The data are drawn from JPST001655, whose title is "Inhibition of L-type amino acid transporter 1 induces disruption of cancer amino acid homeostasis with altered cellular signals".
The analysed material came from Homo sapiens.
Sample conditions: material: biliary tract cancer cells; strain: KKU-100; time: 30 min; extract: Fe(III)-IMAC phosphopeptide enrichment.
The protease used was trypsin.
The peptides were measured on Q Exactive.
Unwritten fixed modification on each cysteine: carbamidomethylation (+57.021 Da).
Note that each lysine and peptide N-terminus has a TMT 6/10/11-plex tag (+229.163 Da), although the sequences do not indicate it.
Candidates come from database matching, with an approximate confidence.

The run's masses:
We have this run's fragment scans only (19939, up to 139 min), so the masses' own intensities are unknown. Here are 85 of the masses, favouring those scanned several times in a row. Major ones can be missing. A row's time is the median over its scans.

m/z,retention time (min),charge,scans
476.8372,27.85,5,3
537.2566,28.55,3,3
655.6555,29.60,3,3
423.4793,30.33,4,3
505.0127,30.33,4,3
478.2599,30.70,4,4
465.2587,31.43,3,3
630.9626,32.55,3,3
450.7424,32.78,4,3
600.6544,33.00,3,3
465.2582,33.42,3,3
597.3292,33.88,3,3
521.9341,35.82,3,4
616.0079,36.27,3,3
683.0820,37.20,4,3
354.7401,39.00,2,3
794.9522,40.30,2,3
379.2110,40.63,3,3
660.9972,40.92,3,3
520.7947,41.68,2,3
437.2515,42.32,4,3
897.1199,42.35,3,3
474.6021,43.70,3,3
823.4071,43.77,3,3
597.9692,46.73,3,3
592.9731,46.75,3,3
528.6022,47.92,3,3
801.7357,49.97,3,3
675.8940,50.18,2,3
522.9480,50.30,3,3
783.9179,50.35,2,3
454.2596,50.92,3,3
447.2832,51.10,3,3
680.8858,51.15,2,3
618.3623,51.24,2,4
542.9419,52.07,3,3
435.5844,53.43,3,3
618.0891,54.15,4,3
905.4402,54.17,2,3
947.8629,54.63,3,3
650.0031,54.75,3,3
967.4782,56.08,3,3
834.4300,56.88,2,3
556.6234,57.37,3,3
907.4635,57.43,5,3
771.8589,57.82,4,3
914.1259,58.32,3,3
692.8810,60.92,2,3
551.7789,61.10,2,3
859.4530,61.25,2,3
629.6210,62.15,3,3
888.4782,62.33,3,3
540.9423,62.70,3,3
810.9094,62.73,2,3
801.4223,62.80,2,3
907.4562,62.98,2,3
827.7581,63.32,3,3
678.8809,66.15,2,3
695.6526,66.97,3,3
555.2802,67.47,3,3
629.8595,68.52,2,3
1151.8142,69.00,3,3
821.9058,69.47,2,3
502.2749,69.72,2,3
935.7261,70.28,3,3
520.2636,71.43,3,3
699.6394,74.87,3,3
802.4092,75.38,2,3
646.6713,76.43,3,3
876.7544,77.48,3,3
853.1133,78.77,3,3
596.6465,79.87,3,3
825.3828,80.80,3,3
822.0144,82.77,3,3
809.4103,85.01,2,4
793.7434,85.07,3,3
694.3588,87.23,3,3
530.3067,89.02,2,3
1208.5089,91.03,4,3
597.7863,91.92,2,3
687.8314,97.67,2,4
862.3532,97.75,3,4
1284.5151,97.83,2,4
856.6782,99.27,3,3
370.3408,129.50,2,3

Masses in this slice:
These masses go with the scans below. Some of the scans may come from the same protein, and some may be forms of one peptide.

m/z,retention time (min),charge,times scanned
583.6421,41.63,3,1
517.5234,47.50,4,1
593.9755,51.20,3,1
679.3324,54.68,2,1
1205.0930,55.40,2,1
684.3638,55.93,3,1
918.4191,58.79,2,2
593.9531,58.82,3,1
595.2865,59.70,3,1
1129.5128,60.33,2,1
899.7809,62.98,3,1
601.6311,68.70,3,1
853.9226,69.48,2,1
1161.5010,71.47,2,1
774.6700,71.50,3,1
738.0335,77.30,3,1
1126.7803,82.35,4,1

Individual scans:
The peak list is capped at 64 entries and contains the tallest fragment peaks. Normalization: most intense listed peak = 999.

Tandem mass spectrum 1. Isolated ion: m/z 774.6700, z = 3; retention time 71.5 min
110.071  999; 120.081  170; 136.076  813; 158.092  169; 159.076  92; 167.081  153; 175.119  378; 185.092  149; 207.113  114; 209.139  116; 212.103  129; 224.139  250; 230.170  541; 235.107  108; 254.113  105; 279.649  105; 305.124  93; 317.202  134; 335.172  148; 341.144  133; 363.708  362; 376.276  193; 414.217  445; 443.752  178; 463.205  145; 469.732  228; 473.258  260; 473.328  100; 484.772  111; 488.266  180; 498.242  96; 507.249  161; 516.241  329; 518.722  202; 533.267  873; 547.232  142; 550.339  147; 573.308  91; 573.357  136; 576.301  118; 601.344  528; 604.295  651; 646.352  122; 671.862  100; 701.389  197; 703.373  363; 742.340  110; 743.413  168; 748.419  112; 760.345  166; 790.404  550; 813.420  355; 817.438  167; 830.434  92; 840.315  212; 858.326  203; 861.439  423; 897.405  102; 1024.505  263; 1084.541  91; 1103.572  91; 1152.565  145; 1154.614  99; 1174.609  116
Annotation: y1 +R = 175.12; y5 = 533.27; y6 +I = 646.35; y7 +G = 703.37; y8 +S = 790.40; y9 +A = 861.44; y10 +Y = 1024.51; y12 +GA = 1152.57; b1 +S = 317.20; y1-NH3 = 158.09; y5-NH3 = 516.24; b3-H3PO4 = 473.26; b4-H3PO4 = 604.30; b6-H3PO4 = 858.33; Y immonium = 136.08; intact tag = 230.17
Ranking: {"SSS(ph)MS(ph)SLTGAYASGIPSSSR": "30%", "SSS(ph)MSS(ph)LTGAYASGIPSSSR": "30%", "SS(ph)SMS(ph)SLTGAYASGIPSSSR": "15%", "SS(ph)SMSS(ph)LTGAYASGIPSSSR": "10%"}

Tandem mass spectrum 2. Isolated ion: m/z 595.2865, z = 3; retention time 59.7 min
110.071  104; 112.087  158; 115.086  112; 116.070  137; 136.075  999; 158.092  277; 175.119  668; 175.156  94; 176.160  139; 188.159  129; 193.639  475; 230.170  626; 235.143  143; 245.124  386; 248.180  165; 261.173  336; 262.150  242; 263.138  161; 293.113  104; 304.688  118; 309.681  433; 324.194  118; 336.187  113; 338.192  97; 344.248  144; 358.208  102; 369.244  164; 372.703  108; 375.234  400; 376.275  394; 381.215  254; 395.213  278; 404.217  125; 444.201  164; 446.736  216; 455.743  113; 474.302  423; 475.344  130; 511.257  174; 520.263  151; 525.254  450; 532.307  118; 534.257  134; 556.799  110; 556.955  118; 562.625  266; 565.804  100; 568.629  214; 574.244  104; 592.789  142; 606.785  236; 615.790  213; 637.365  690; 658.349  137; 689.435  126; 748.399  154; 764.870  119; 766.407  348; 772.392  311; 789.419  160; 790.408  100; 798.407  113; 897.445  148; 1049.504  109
Annotation: y1 +R = 175.12; y2 +S = 262.15; y3 +I = 375.23; y4 +V = 474.30; y5 +Y = 637.37; y6 +E = 766.41; y7 +M = 897.45; b1²⁺ +R = 193.64; b5²⁺ = 444.20; b7²⁺ +ME = 574.24; y1-NH3 = 158.09; y2-NH3 = 245.12; y3-NH3 = 358.21; y6-H2O = 748.40; b2-NH3 = 532.31; b3-H3PO4²⁺ = 309.68; b4-H3PO4²⁺ = 338.19; b5-H3PO4 = 789.42; b5-H3PO4²⁺ = 395.21; b7-H3PO4 = 1049.50; b7-H3PO4²⁺ = 525.25; b8-H3PO4²⁺ = 606.79; p-H3PO4³⁺ = 562.63; internal YV-CO = 235.14; internal YV = 263.14; internal EY = 293.11; R-NH3 immonium = 112.09; Y immonium = 136.08; intact tag = 230.17
Ranking: {"RYS(ph)GNMEYVISR": "99%"}

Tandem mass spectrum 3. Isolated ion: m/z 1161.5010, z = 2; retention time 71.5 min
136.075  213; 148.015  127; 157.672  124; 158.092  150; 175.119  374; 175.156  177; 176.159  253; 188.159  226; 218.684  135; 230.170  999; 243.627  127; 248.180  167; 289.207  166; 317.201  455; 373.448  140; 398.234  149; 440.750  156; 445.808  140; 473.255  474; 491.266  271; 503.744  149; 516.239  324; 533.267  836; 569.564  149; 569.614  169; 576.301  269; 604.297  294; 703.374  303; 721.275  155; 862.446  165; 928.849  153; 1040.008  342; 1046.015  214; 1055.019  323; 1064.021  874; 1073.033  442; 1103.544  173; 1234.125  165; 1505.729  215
Annotation: y1 +R = 175.12; y5 = 533.27; y7 +GI = 703.37; b1 +S = 317.20; b3 +SS = 491.27; y1-NH3 = 158.09; y5-NH3 = 516.24; b3-H2O = 473.26; b4-H2O = 604.30; a1 = 289.21; Y immonium = 136.08; intact tag = 230.17
Ranking: {"SSSMS(ph)SLTGAYAS(ph)GIPSSSR": "20%", "SSSMSS(ph)LTGAYAS(ph)GIPSSSR": "15%", "SSSMS(ph)S(ph)LTGAYASGIPSSSR": "5%", "SSSMS(ph)SLTGAY(ph)ASGIPSSSR": "5%"}

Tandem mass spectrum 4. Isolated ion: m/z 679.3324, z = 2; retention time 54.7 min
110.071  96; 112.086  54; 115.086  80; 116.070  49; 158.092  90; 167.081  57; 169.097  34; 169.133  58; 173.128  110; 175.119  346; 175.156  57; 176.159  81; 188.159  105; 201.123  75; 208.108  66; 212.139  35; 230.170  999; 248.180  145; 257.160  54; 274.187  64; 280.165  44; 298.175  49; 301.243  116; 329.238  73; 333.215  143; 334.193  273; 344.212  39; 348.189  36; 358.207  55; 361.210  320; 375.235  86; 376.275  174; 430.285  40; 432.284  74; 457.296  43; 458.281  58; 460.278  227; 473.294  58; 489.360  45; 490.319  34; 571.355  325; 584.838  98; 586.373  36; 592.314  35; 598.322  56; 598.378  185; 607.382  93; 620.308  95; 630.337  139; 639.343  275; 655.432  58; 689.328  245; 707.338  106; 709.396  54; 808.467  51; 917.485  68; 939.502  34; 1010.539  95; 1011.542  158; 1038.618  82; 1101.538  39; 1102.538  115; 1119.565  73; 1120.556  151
Annotation: y1 +R = 175.12; y2 +V = 274.19; y3 +T = 375.24; y5 +PV = 571.36; b1 +M = 361.21; b2 +V = 460.28; b3 +C = 620.31; y1-NH3 = 158.09; y2-NH3 = 257.16; y3-NH3 = 358.21; b4-H3PO4 = 689.33; a1 = 333.22; a2 = 432.28; a3 = 592.31; p-H3PO4²⁺ = 630.34; internal PVT-H2O = 280.17; internal PVT = 298.18; R-NH3 immonium = 112.09; intact tag = 230.17
Ranking: {"MVCS(ph)PVTVR": "99%"}

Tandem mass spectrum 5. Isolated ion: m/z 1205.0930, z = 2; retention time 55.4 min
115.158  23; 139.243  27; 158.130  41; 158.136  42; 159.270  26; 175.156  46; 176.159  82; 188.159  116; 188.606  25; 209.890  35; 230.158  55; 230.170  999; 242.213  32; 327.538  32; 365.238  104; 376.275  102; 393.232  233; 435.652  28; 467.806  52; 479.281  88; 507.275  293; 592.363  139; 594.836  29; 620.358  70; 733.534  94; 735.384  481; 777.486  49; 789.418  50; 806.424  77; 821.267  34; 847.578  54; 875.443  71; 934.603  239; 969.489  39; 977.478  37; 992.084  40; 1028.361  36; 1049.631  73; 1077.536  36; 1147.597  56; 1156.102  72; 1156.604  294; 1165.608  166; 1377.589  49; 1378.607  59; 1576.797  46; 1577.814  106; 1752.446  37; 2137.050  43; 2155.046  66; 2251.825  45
Annotation: y1 +K = 376.28; y2 +K = 733.53; y3 +N = 847.58; y4 +S = 934.60; y5 +D = 1049.63; b1 +Y = 393.23; b2 +N = 507.28; b3 +L = 620.36; b4 +D = 735.38; b5 +A = 806.42; b6-H3PO4 = 875.44; b10-H3PO4 = 1377.59; a1 = 365.24; a2 = 479.28; a3 = 592.36; p-H3PO4²⁺ = 1156.10; intact tag = 230.17
Ranking: {"YNLDAS(ph)EEEDSNKK": "99%"}

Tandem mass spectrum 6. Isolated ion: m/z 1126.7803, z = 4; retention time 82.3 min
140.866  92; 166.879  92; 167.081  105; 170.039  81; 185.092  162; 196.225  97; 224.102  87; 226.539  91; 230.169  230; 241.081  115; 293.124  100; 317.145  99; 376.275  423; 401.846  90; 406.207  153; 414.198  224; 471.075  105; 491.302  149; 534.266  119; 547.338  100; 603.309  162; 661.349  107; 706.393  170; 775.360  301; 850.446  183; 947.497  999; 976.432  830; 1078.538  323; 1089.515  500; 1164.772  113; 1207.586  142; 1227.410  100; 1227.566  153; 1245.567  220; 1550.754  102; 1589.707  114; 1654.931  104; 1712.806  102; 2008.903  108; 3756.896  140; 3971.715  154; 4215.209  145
Annotation: y1 +K = 376.28; y2 +D = 491.30; y4 +SQ = 706.39; y6 +SG = 850.45; y7 +P = 947.50; y8 +M = 1078.54; y9 +E = 1207.59; y12 +TLE = 1550.75; b3 +NQM = 603.31; b5 +GD = 775.36; b7 +SN = 976.43; b8 +I = 1089.52; b10-H3PO4 = 1245.57; internal PS-H2O = 167.08; internal PS = 185.09; internal STQ = 317.15; internal QPST = 414.20; intact tag = 230.17
Ranking: {"NQMGDSNISS(ph)PGLQPSTQLSNLGSTETLEEMPSGSQDK via the M+1 peak": "55%", "NQMGDSNIS(ph)SPGLQPSTQLSNLGSTETLEEMPSGSQDK via the M+1 peak": "10%", "NQMGDSNISSPGLQPS(ph)TQLSNLGSTETLEEMPSGSQDK via the M+1 peak": "5%", "NQMGDSNISSPGLQPSTQLS(ph)NLGSTETLEEMPSGSQDK via the M+1 peak": "5%"}

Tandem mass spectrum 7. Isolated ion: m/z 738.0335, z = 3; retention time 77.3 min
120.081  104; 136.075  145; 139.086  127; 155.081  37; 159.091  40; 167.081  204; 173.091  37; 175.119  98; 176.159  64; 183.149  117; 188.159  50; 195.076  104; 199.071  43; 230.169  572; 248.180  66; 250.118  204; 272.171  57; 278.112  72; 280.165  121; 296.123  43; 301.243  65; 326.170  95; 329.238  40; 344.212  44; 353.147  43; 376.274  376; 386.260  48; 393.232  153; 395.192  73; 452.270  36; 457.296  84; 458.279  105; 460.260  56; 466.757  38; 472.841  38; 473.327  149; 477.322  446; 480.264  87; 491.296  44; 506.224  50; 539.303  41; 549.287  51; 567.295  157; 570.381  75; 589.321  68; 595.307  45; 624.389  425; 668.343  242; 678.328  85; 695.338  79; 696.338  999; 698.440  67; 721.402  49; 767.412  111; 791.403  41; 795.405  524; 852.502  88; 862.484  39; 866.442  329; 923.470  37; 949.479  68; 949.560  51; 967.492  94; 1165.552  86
Annotation: y1 +K = 376.27; y2 +T = 477.32; y3 +F = 624.39; y5 +LD = 852.50; y6 +P = 949.56; b1 +Y = 393.23; b2 +S = 480.26; b3 +S = 567.30; b4 +E = 696.34; b5 +V = 795.41; b6 +A = 866.44; b7 +T = 967.49; y4-H2O = 721.40; b3-H2O = 549.29; b4-H2O = 678.33; b7-H2O = 949.48; b9-H3PO4 = 1165.55; a2 = 452.27; a3 = 539.30; a4 = 668.34; a5 = 767.41; internal AT-H2O = 155.08; internal AT = 173.09; internal PLD = 326.17; F immonium = 120.08; Y immonium = 136.08; intact tag = 230.17
Ranking: {"YSSEVATES(ph)PLDFTK": "98%"}

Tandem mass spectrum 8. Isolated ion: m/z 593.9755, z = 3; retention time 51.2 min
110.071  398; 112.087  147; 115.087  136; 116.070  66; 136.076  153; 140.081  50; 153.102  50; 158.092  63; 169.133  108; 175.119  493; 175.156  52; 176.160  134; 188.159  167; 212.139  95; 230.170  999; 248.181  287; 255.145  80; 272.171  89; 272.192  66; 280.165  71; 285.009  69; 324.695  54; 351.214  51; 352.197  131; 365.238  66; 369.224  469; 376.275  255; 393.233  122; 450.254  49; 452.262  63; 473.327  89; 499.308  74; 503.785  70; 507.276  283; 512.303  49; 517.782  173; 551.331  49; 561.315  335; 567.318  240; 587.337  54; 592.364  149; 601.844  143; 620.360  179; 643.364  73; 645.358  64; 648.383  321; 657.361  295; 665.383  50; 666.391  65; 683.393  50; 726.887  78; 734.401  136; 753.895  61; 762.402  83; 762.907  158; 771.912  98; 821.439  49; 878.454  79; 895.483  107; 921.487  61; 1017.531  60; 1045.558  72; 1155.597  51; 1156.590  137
Annotation: y1 +R = 175.12; y2 +P = 272.17; y3 +P = 369.22; b1 +Y = 393.23; b2 +G = 450.25; b3 +G = 507.28; b4 +L = 620.36; b5 +N = 734.40; b6 +S = 821.44; b7 +G = 878.45; b8²⁺ +R = 517.78; y1-NH3 = 158.09; y2-NH3 = 255.15; y3-H2O = 351.21; y3-NH3 = 352.20; y4-H3PO4 = 452.26; y5-H3PO4 = 551.33; y6-H3PO4 = 648.38; y6-H3PO4²⁺ = 324.70; y13-H3PO4²⁺ = 645.36; b8-NH3 = 1017.53; b11-H3PO4²⁺ = 657.36; a1 = 365.24; a4 = 592.36; p-H3PO4³⁺ = 561.32; R-NH3 immonium = 112.09; Y immonium = 136.08; intact tag = 230.17
Ranking: {"YGGLNSGRPVT(ph)PPR": "99%"}

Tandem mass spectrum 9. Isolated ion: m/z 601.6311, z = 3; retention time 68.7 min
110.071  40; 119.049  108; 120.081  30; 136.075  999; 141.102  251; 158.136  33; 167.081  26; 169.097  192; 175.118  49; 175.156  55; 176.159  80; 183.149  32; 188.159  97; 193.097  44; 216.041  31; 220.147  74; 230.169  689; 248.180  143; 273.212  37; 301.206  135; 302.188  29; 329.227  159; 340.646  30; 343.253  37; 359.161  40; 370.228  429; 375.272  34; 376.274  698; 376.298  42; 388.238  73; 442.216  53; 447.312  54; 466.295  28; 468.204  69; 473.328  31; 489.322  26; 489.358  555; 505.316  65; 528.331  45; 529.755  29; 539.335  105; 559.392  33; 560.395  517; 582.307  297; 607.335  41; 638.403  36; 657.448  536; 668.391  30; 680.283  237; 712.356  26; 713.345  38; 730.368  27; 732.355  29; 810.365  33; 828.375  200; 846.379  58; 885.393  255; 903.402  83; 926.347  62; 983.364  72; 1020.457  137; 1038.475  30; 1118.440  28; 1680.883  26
Annotation: y1 +K = 376.27; y2 +L = 489.36; y3 +A = 560.40; y4 +P = 657.45; y4²⁺ = 329.23; b1 +A = 301.21; b2 +S(ph) = 468.20; b4 +PD = 680.28; b6 +MD = 926.35; b7 +G = 983.36; b2-H3PO4 = 370.23; b4-H3PO4 = 582.31; b5-H3PO4 = 713.35; b6-H3PO4 = 828.38; b7-H3PO4 = 885.39; a1 = 273.21; internal PA-CO = 141.10; internal PA = 169.10; Y immonium = 136.08; intact tag = 230.17
Ranking: {"AS(ph)PDMDGYPALK": "99%"}

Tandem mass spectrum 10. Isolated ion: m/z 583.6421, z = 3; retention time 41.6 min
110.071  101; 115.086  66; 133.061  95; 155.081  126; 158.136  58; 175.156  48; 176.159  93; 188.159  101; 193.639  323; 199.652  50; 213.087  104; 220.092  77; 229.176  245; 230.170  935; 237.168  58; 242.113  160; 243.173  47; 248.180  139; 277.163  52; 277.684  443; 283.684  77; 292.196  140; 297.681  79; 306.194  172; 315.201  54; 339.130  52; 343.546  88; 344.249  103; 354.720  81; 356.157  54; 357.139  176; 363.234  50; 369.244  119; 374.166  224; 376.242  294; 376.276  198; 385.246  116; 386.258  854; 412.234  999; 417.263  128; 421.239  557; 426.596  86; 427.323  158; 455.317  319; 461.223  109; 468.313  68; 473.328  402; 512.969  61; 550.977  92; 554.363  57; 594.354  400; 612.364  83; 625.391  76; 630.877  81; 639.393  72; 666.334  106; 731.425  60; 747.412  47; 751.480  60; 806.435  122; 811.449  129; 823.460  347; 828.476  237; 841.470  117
Annotation: y1 +N = 133.06; y2 +S = 220.09; y4 +PG = 374.17; y5 +K = 731.43; y6 +P = 828.48; b1²⁺ +R = 193.64; b2²⁺ +V = 243.17; b6²⁺ = 461.22; y4-H2O = 356.16; y4-NH3 = 357.14; y6-NH3 = 811.45; b2-NH3 = 468.31; b3-H3PO4 = 554.36; b3-H3PO4²⁺ = 277.68; b4-H3PO4²⁺ = 306.19; b5-H3PO4²⁺ = 354.72; b6-H3PO4 = 823.46; b6-H3PO4²⁺ = 412.23; b8-H3PO4²⁺ = 639.39; p-H3PO4³⁺ = 550.98; internal PGS = 242.11; intact tag = 230.17
Ranking: {"RVS(ph)GPDPKPGSN": "99%"}

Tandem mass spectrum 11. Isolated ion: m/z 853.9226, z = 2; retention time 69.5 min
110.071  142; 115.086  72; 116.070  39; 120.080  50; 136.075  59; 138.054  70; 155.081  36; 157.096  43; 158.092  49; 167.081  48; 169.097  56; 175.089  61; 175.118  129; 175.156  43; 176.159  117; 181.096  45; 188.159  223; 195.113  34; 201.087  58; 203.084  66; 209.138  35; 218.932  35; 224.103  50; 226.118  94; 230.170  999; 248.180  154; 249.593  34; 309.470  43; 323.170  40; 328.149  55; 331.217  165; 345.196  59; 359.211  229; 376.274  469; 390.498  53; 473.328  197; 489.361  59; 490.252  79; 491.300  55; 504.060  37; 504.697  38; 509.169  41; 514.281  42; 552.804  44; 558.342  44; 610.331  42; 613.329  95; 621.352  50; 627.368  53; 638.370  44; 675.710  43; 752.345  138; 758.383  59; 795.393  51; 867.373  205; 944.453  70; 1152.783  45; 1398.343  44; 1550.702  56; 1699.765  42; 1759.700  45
Annotation: y1 +K = 376.27; y2 +D = 491.30; b1 +E = 359.21; b2 +M = 490.25; b4 +FD = 752.35; b5 +D = 867.37; a1 = 331.22; internal MFDD = 509.17; F immonium = 120.08; Y immonium = 136.08; intact tag = 230.17
Ranking: {"EMFDDVSYDK": "90%"}

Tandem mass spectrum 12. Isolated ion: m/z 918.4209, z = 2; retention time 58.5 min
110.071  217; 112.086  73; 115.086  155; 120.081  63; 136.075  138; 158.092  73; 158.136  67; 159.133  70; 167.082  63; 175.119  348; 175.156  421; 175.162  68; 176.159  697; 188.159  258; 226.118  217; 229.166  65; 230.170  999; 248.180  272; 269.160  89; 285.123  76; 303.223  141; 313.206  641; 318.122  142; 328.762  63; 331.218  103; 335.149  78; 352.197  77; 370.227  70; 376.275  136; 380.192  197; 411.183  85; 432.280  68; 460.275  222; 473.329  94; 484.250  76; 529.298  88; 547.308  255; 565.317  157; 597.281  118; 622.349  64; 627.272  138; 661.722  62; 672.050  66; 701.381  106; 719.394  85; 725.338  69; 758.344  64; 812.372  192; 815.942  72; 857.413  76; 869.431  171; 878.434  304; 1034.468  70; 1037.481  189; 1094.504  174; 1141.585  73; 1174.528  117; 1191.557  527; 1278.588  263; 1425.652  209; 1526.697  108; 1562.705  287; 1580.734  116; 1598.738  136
Annotation: y1 +R = 175.12; y2 +C = 335.15; y4 +YV = 597.28; y5 +Q = 725.34; y6 +S = 812.37; y8 +PQ = 1037.48; y9 +G = 1094.50; y10 +P = 1191.56; y11 +S = 1278.59; y12 +F = 1425.65; b1 +T(ph) = 411.18; y1-NH3 = 158.09; y2-NH3 = 318.12; y10-NH3 = 1174.53; b2-H3PO4 = 460.28; b3-H3PO4 = 547.31; b3-H2O = 627.27; b5-H3PO4 = 701.38; b9-H3PO4 = 1141.59; p-H3PO4²⁺ = 869.43; internal PGPQ = 380.19; R-NH3 immonium = 112.09; F immonium = 120.08; Y immonium = 136.08; intact tag = 230.17
Ranking: {"T(ph)FSPGPQSQYVCR": "99%"}

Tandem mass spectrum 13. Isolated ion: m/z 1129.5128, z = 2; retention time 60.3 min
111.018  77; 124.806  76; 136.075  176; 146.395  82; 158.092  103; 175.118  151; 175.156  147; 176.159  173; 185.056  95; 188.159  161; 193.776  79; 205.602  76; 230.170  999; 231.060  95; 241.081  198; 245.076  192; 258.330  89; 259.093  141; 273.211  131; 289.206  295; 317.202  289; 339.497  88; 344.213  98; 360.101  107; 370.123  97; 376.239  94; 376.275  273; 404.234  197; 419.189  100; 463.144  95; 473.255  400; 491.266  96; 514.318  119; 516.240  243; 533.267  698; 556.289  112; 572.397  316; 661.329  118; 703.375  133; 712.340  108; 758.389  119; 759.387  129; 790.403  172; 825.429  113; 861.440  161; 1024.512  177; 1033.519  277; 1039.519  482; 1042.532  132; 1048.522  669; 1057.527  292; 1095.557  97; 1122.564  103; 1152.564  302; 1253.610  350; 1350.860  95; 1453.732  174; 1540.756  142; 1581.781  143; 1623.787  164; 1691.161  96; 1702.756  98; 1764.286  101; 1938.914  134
Annotation: y1 +R = 175.12; y5 = 533.27; y7 +GI = 703.38; y8 +S = 790.40; y9 +A = 861.44; y10 +Y = 1024.51; y12 +GA = 1152.56; y13 +T = 1253.61; y15 +SL = 1453.73; y16 +S = 1540.76; b1 +S = 317.20; b2 +S = 404.23; y1-NH3 = 158.09; y4-NH3 = 419.19; y5-NH3 = 516.24; y17-CH4SO = 1623.79; b3-H3PO4 = 473.26; a1 = 289.21; a2 = 376.24; Y immonium = 136.08; intact tag = 230.17
Ranking: {"SSS(ph)M(ox)SSLTGAYASGIPSSSR": "65%", "SSSM(ox)S(ph)SLTGAYASGIPSSSR": "30%"}

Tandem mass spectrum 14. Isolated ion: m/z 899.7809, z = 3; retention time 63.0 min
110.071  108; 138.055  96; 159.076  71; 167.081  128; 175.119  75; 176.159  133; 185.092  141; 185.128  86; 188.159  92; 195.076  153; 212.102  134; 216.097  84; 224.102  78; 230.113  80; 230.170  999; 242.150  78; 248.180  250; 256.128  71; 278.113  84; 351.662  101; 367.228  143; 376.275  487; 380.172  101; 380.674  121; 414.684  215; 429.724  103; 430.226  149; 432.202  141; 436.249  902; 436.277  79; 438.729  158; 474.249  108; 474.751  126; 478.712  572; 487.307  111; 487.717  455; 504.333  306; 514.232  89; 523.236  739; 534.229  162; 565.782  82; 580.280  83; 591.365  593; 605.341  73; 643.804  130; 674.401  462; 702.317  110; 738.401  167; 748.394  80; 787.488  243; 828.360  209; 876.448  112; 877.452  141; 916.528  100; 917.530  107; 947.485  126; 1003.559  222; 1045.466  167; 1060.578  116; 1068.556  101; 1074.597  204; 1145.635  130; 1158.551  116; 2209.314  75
Annotation: y1 +K = 376.28; y2 +Q = 504.33; y3 +S = 591.37; y4 +M(ox) = 738.40; b1 +H = 367.23; b2 +S(ph) = 534.23; b4 +PA = 702.32; b4²⁺ = 351.66; b5²⁺ +G = 380.17; b7²⁺ +SQ = 487.72; b8 +A = 1045.47; b8²⁺ = 523.24; b9 +L = 1158.55; b10²⁺ +Q = 643.80; y2-NH3 = 487.31; y4-CH4SO = 674.40; y5-CH4SO = 787.49; y6-CH4SO = 916.53; y7-CH4SO = 1003.56; y8-CH4SO = 1074.60; y9-CH4SO = 1145.64; b2-H3PO4 = 436.25; b6-H3PO4 = 748.39; b6-H2O = 828.36; b6-H2O²⁺ = 414.68; b7-H3PO4 = 876.45; b7-H3PO4²⁺ = 438.73; b7-H2O²⁺ = 478.71; b8-H3PO4 = 947.49; b8-H3PO4²⁺ = 474.25; b8-H2O²⁺ = 514.23; b9-H3PO4 = 1060.58; internal AS = 159.08; internal AL = 185.13; internal QT-H2O = 212.10; internal SQ = 216.10; internal QT = 230.11; internal LQ = 242.15; H immonium = 110.07; intact tag = 230.17; b8-H3PO4²⁺ 13C = 474.75; y6-CH4SO 13C = 917.53
Ranking: {"HS(ph)PAGSQALQTTAASELM(ox)SQK": "99%"}

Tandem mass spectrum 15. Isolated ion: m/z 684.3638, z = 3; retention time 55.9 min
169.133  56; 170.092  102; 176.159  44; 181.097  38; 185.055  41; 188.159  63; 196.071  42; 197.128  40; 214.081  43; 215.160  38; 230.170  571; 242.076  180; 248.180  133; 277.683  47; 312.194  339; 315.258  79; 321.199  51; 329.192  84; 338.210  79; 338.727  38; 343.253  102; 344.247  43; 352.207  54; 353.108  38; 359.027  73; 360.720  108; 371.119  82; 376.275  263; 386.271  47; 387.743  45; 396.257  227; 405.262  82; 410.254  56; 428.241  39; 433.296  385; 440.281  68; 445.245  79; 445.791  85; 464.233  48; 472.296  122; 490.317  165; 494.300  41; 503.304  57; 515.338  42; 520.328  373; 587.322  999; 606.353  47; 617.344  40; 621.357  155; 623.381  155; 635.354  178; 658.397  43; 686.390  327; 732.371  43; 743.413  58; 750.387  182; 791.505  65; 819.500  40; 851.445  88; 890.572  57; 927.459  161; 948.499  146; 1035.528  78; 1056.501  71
Annotation: y1 +K = 376.28; y2 +N = 490.32; y3 +M = 621.36; y5 +TE = 851.45; y6 +P = 948.50; y7 +S = 1035.53; y9²⁺ +VV = 617.34; b1 +R = 386.27; b3²⁺ +AP = 277.68; b2-NH3 = 440.28; b4-H3PO4 = 623.38; b4-H3PO4²⁺ = 312.19; b5-H3PO4²⁺ = 360.72; b6-H3PO4 = 819.50; b6-H3PO4²⁺ = 410.25; b8-H3PO4²⁺ = 503.30; intact tag = 230.17
Ranking: {"RAPS(ph)PVVSPTEMNK": "99%"}

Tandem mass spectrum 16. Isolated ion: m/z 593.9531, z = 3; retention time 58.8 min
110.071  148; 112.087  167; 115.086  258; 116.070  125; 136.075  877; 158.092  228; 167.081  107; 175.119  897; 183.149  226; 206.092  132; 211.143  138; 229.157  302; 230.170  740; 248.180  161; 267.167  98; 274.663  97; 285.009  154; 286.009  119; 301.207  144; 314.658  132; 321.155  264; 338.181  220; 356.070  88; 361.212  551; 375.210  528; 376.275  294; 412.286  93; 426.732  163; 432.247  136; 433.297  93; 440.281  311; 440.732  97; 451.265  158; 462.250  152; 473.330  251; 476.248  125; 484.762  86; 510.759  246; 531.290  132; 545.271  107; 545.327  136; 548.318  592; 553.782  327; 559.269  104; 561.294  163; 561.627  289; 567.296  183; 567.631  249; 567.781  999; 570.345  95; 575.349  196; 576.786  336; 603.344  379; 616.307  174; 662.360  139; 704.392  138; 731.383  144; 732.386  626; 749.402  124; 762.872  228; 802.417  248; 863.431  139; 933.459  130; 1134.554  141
Annotation: y1 +R = 175.12; y2 +Y = 338.18; y3 +L = 451.27; y4 +P = 548.32; y4²⁺ = 274.66; y5 +N = 662.36; b1 +A = 301.21; b2²⁺ +R = 229.16; b4²⁺ +YE = 375.21; b5²⁺ +M = 440.73; b6²⁺ +A = 476.25; y1-NH3 = 158.09; y2-NH3 = 321.16; y4-NH3 = 531.29; y6-H3PO4 = 731.38; y7-H3PO4 = 802.42; y8-H3PO4 = 933.46; b2-NH3 = 440.28; b3-NH3 = 603.34; b4-NH3 = 732.39; b5-NH3 = 863.43; b7-H3PO4²⁺ = 510.76; b8-H3PO4 = 1134.55; b8-H3PO4²⁺ = 567.78; b9-H3PO4²⁺ = 616.31; p-H3PO4³⁺ = 561.29; internal PL-CO = 183.15; internal PL = 211.14; R-NH3 immonium = 112.09; Y immonium = 136.08; intact tag = 230.17; p-H3PO4³⁺ 13C = 561.63
Ranking: {"ARYEMAS(ph)NPLYR": "99%"}

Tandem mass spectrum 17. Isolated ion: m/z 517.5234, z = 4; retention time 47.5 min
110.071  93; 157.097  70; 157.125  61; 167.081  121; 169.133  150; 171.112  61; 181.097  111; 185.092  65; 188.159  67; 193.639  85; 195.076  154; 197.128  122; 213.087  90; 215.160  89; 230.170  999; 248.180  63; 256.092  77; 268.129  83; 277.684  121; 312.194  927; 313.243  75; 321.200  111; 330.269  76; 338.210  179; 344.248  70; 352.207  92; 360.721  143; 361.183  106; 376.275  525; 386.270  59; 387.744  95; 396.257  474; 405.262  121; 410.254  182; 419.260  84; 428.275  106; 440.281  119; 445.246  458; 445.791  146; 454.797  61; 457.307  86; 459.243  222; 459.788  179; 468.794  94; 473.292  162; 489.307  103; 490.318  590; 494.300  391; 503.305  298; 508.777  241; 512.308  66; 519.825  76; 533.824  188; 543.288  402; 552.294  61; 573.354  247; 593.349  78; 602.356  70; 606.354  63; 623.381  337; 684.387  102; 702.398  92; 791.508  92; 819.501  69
Relative to scan 15, the neutral mass is about 15.99 Da heavier. Recurring here: scan 15's b1, b3²⁺, y1 and y2.
Annotation: y1 +K = 376.28; y2 +N = 490.32; b1 +R = 386.27; b1²⁺ = 193.64; b2 +A = 457.31; b3²⁺ +P = 277.68; b4²⁺ +S(ph) = 361.18; b6²⁺ +PV = 459.24; b7²⁺ +V = 508.78; b8²⁺ +S = 552.29; y2-NH3 = 473.29; y3-CH4SO = 573.35; y4-CH4SO = 702.40; b2-NH3 = 440.28; b4-H3PO4 = 623.38; b4-H3PO4²⁺ = 312.19; b5-H3PO4²⁺ = 360.72; b6-H3PO4 = 819.50; b6-H3PO4²⁺ = 410.25; b7-H3PO4²⁺ = 459.79; b8-H3PO4²⁺ = 503.31; b8-H2O²⁺ = 543.29; b10-H3PO4²⁺ = 602.36; internal SP-CO = 157.10; internal SP-H2O = 167.08; internal PV-CO = 169.13; internal SP = 185.09; internal PV = 197.13; intact tag = 230.17
Ranking: {"RAPS(ph)PVVSPTEM(ox)NK": "99%"}

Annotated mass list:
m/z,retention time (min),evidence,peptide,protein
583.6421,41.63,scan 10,RVS(ph)GPDPKPGSN,UBA1
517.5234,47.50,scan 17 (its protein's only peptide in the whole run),RAPS(ph)PVVSPTEM(ox)NK,SHANK2 (rests on one peptide)
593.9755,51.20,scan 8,YGGLNSGRPVT(ph)PPR,PPP1CB
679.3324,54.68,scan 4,MVCS(ph)PVTVR,POM121 (or a close relative)
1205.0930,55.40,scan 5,YNLDAS(ph)EEEDSNKK,ZRANB2
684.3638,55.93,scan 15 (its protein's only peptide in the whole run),RAPS(ph)PVVSPTEMNK,SHANK2 (rests on one peptide)
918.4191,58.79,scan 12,T(ph)FSPGPQSQYVCR,WWC1
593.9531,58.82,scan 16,ARYEMAS(ph)NPLYR,ITGB5
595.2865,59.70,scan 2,RYS(ph)GNMEYVISR,LATS1
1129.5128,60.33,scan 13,SSS(ph)M(ox)SSLTGAYASGIPSSSR (site uncertain),POM121
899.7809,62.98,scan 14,HS(ph)PAGSQALQTTAASELM(ox)SQK,NFXL1
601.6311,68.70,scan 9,AS(ph)PDMDGYPALK,WWC1
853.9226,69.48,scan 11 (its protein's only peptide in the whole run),EMFDDVSYDK,ERAP1 (rests on one peptide)
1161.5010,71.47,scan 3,SSSMS(ph)SLTGAYAS(ph)GIPSSSR (only a guess),"POM121, if the peptide is right"
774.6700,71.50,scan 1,SSS(ph)MS(ph)SLTGAYASGIPSSSR (site uncertain),POM121
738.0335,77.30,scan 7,YSSEVATES(ph)PLDFTK,NOC3L
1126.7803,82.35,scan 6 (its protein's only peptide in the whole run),NQMGDSNISS(ph)PGLQPSTQLSNLGSTETLEEMPSGSQDK via the M+1 peak (uncertain),"DCP1A, if the peptide is right (rests on one peptide)"

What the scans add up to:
- Scans 1, 4 and 13: 2 peptides of Nuclear envelope pore membrane protein POM 121 (POM121, Q96HA1). These scans cover residues 266-274 and 391-410 of its 1249 residues. 1 of the peptides could also come from a close relative. Scan 3 may belong here too.
- Scans 9 and 12: 2 peptides of Protein KIBRA (WWC1, Q8IX03). These scans cover residues 875-886 and 929-941 of its 1113 residues.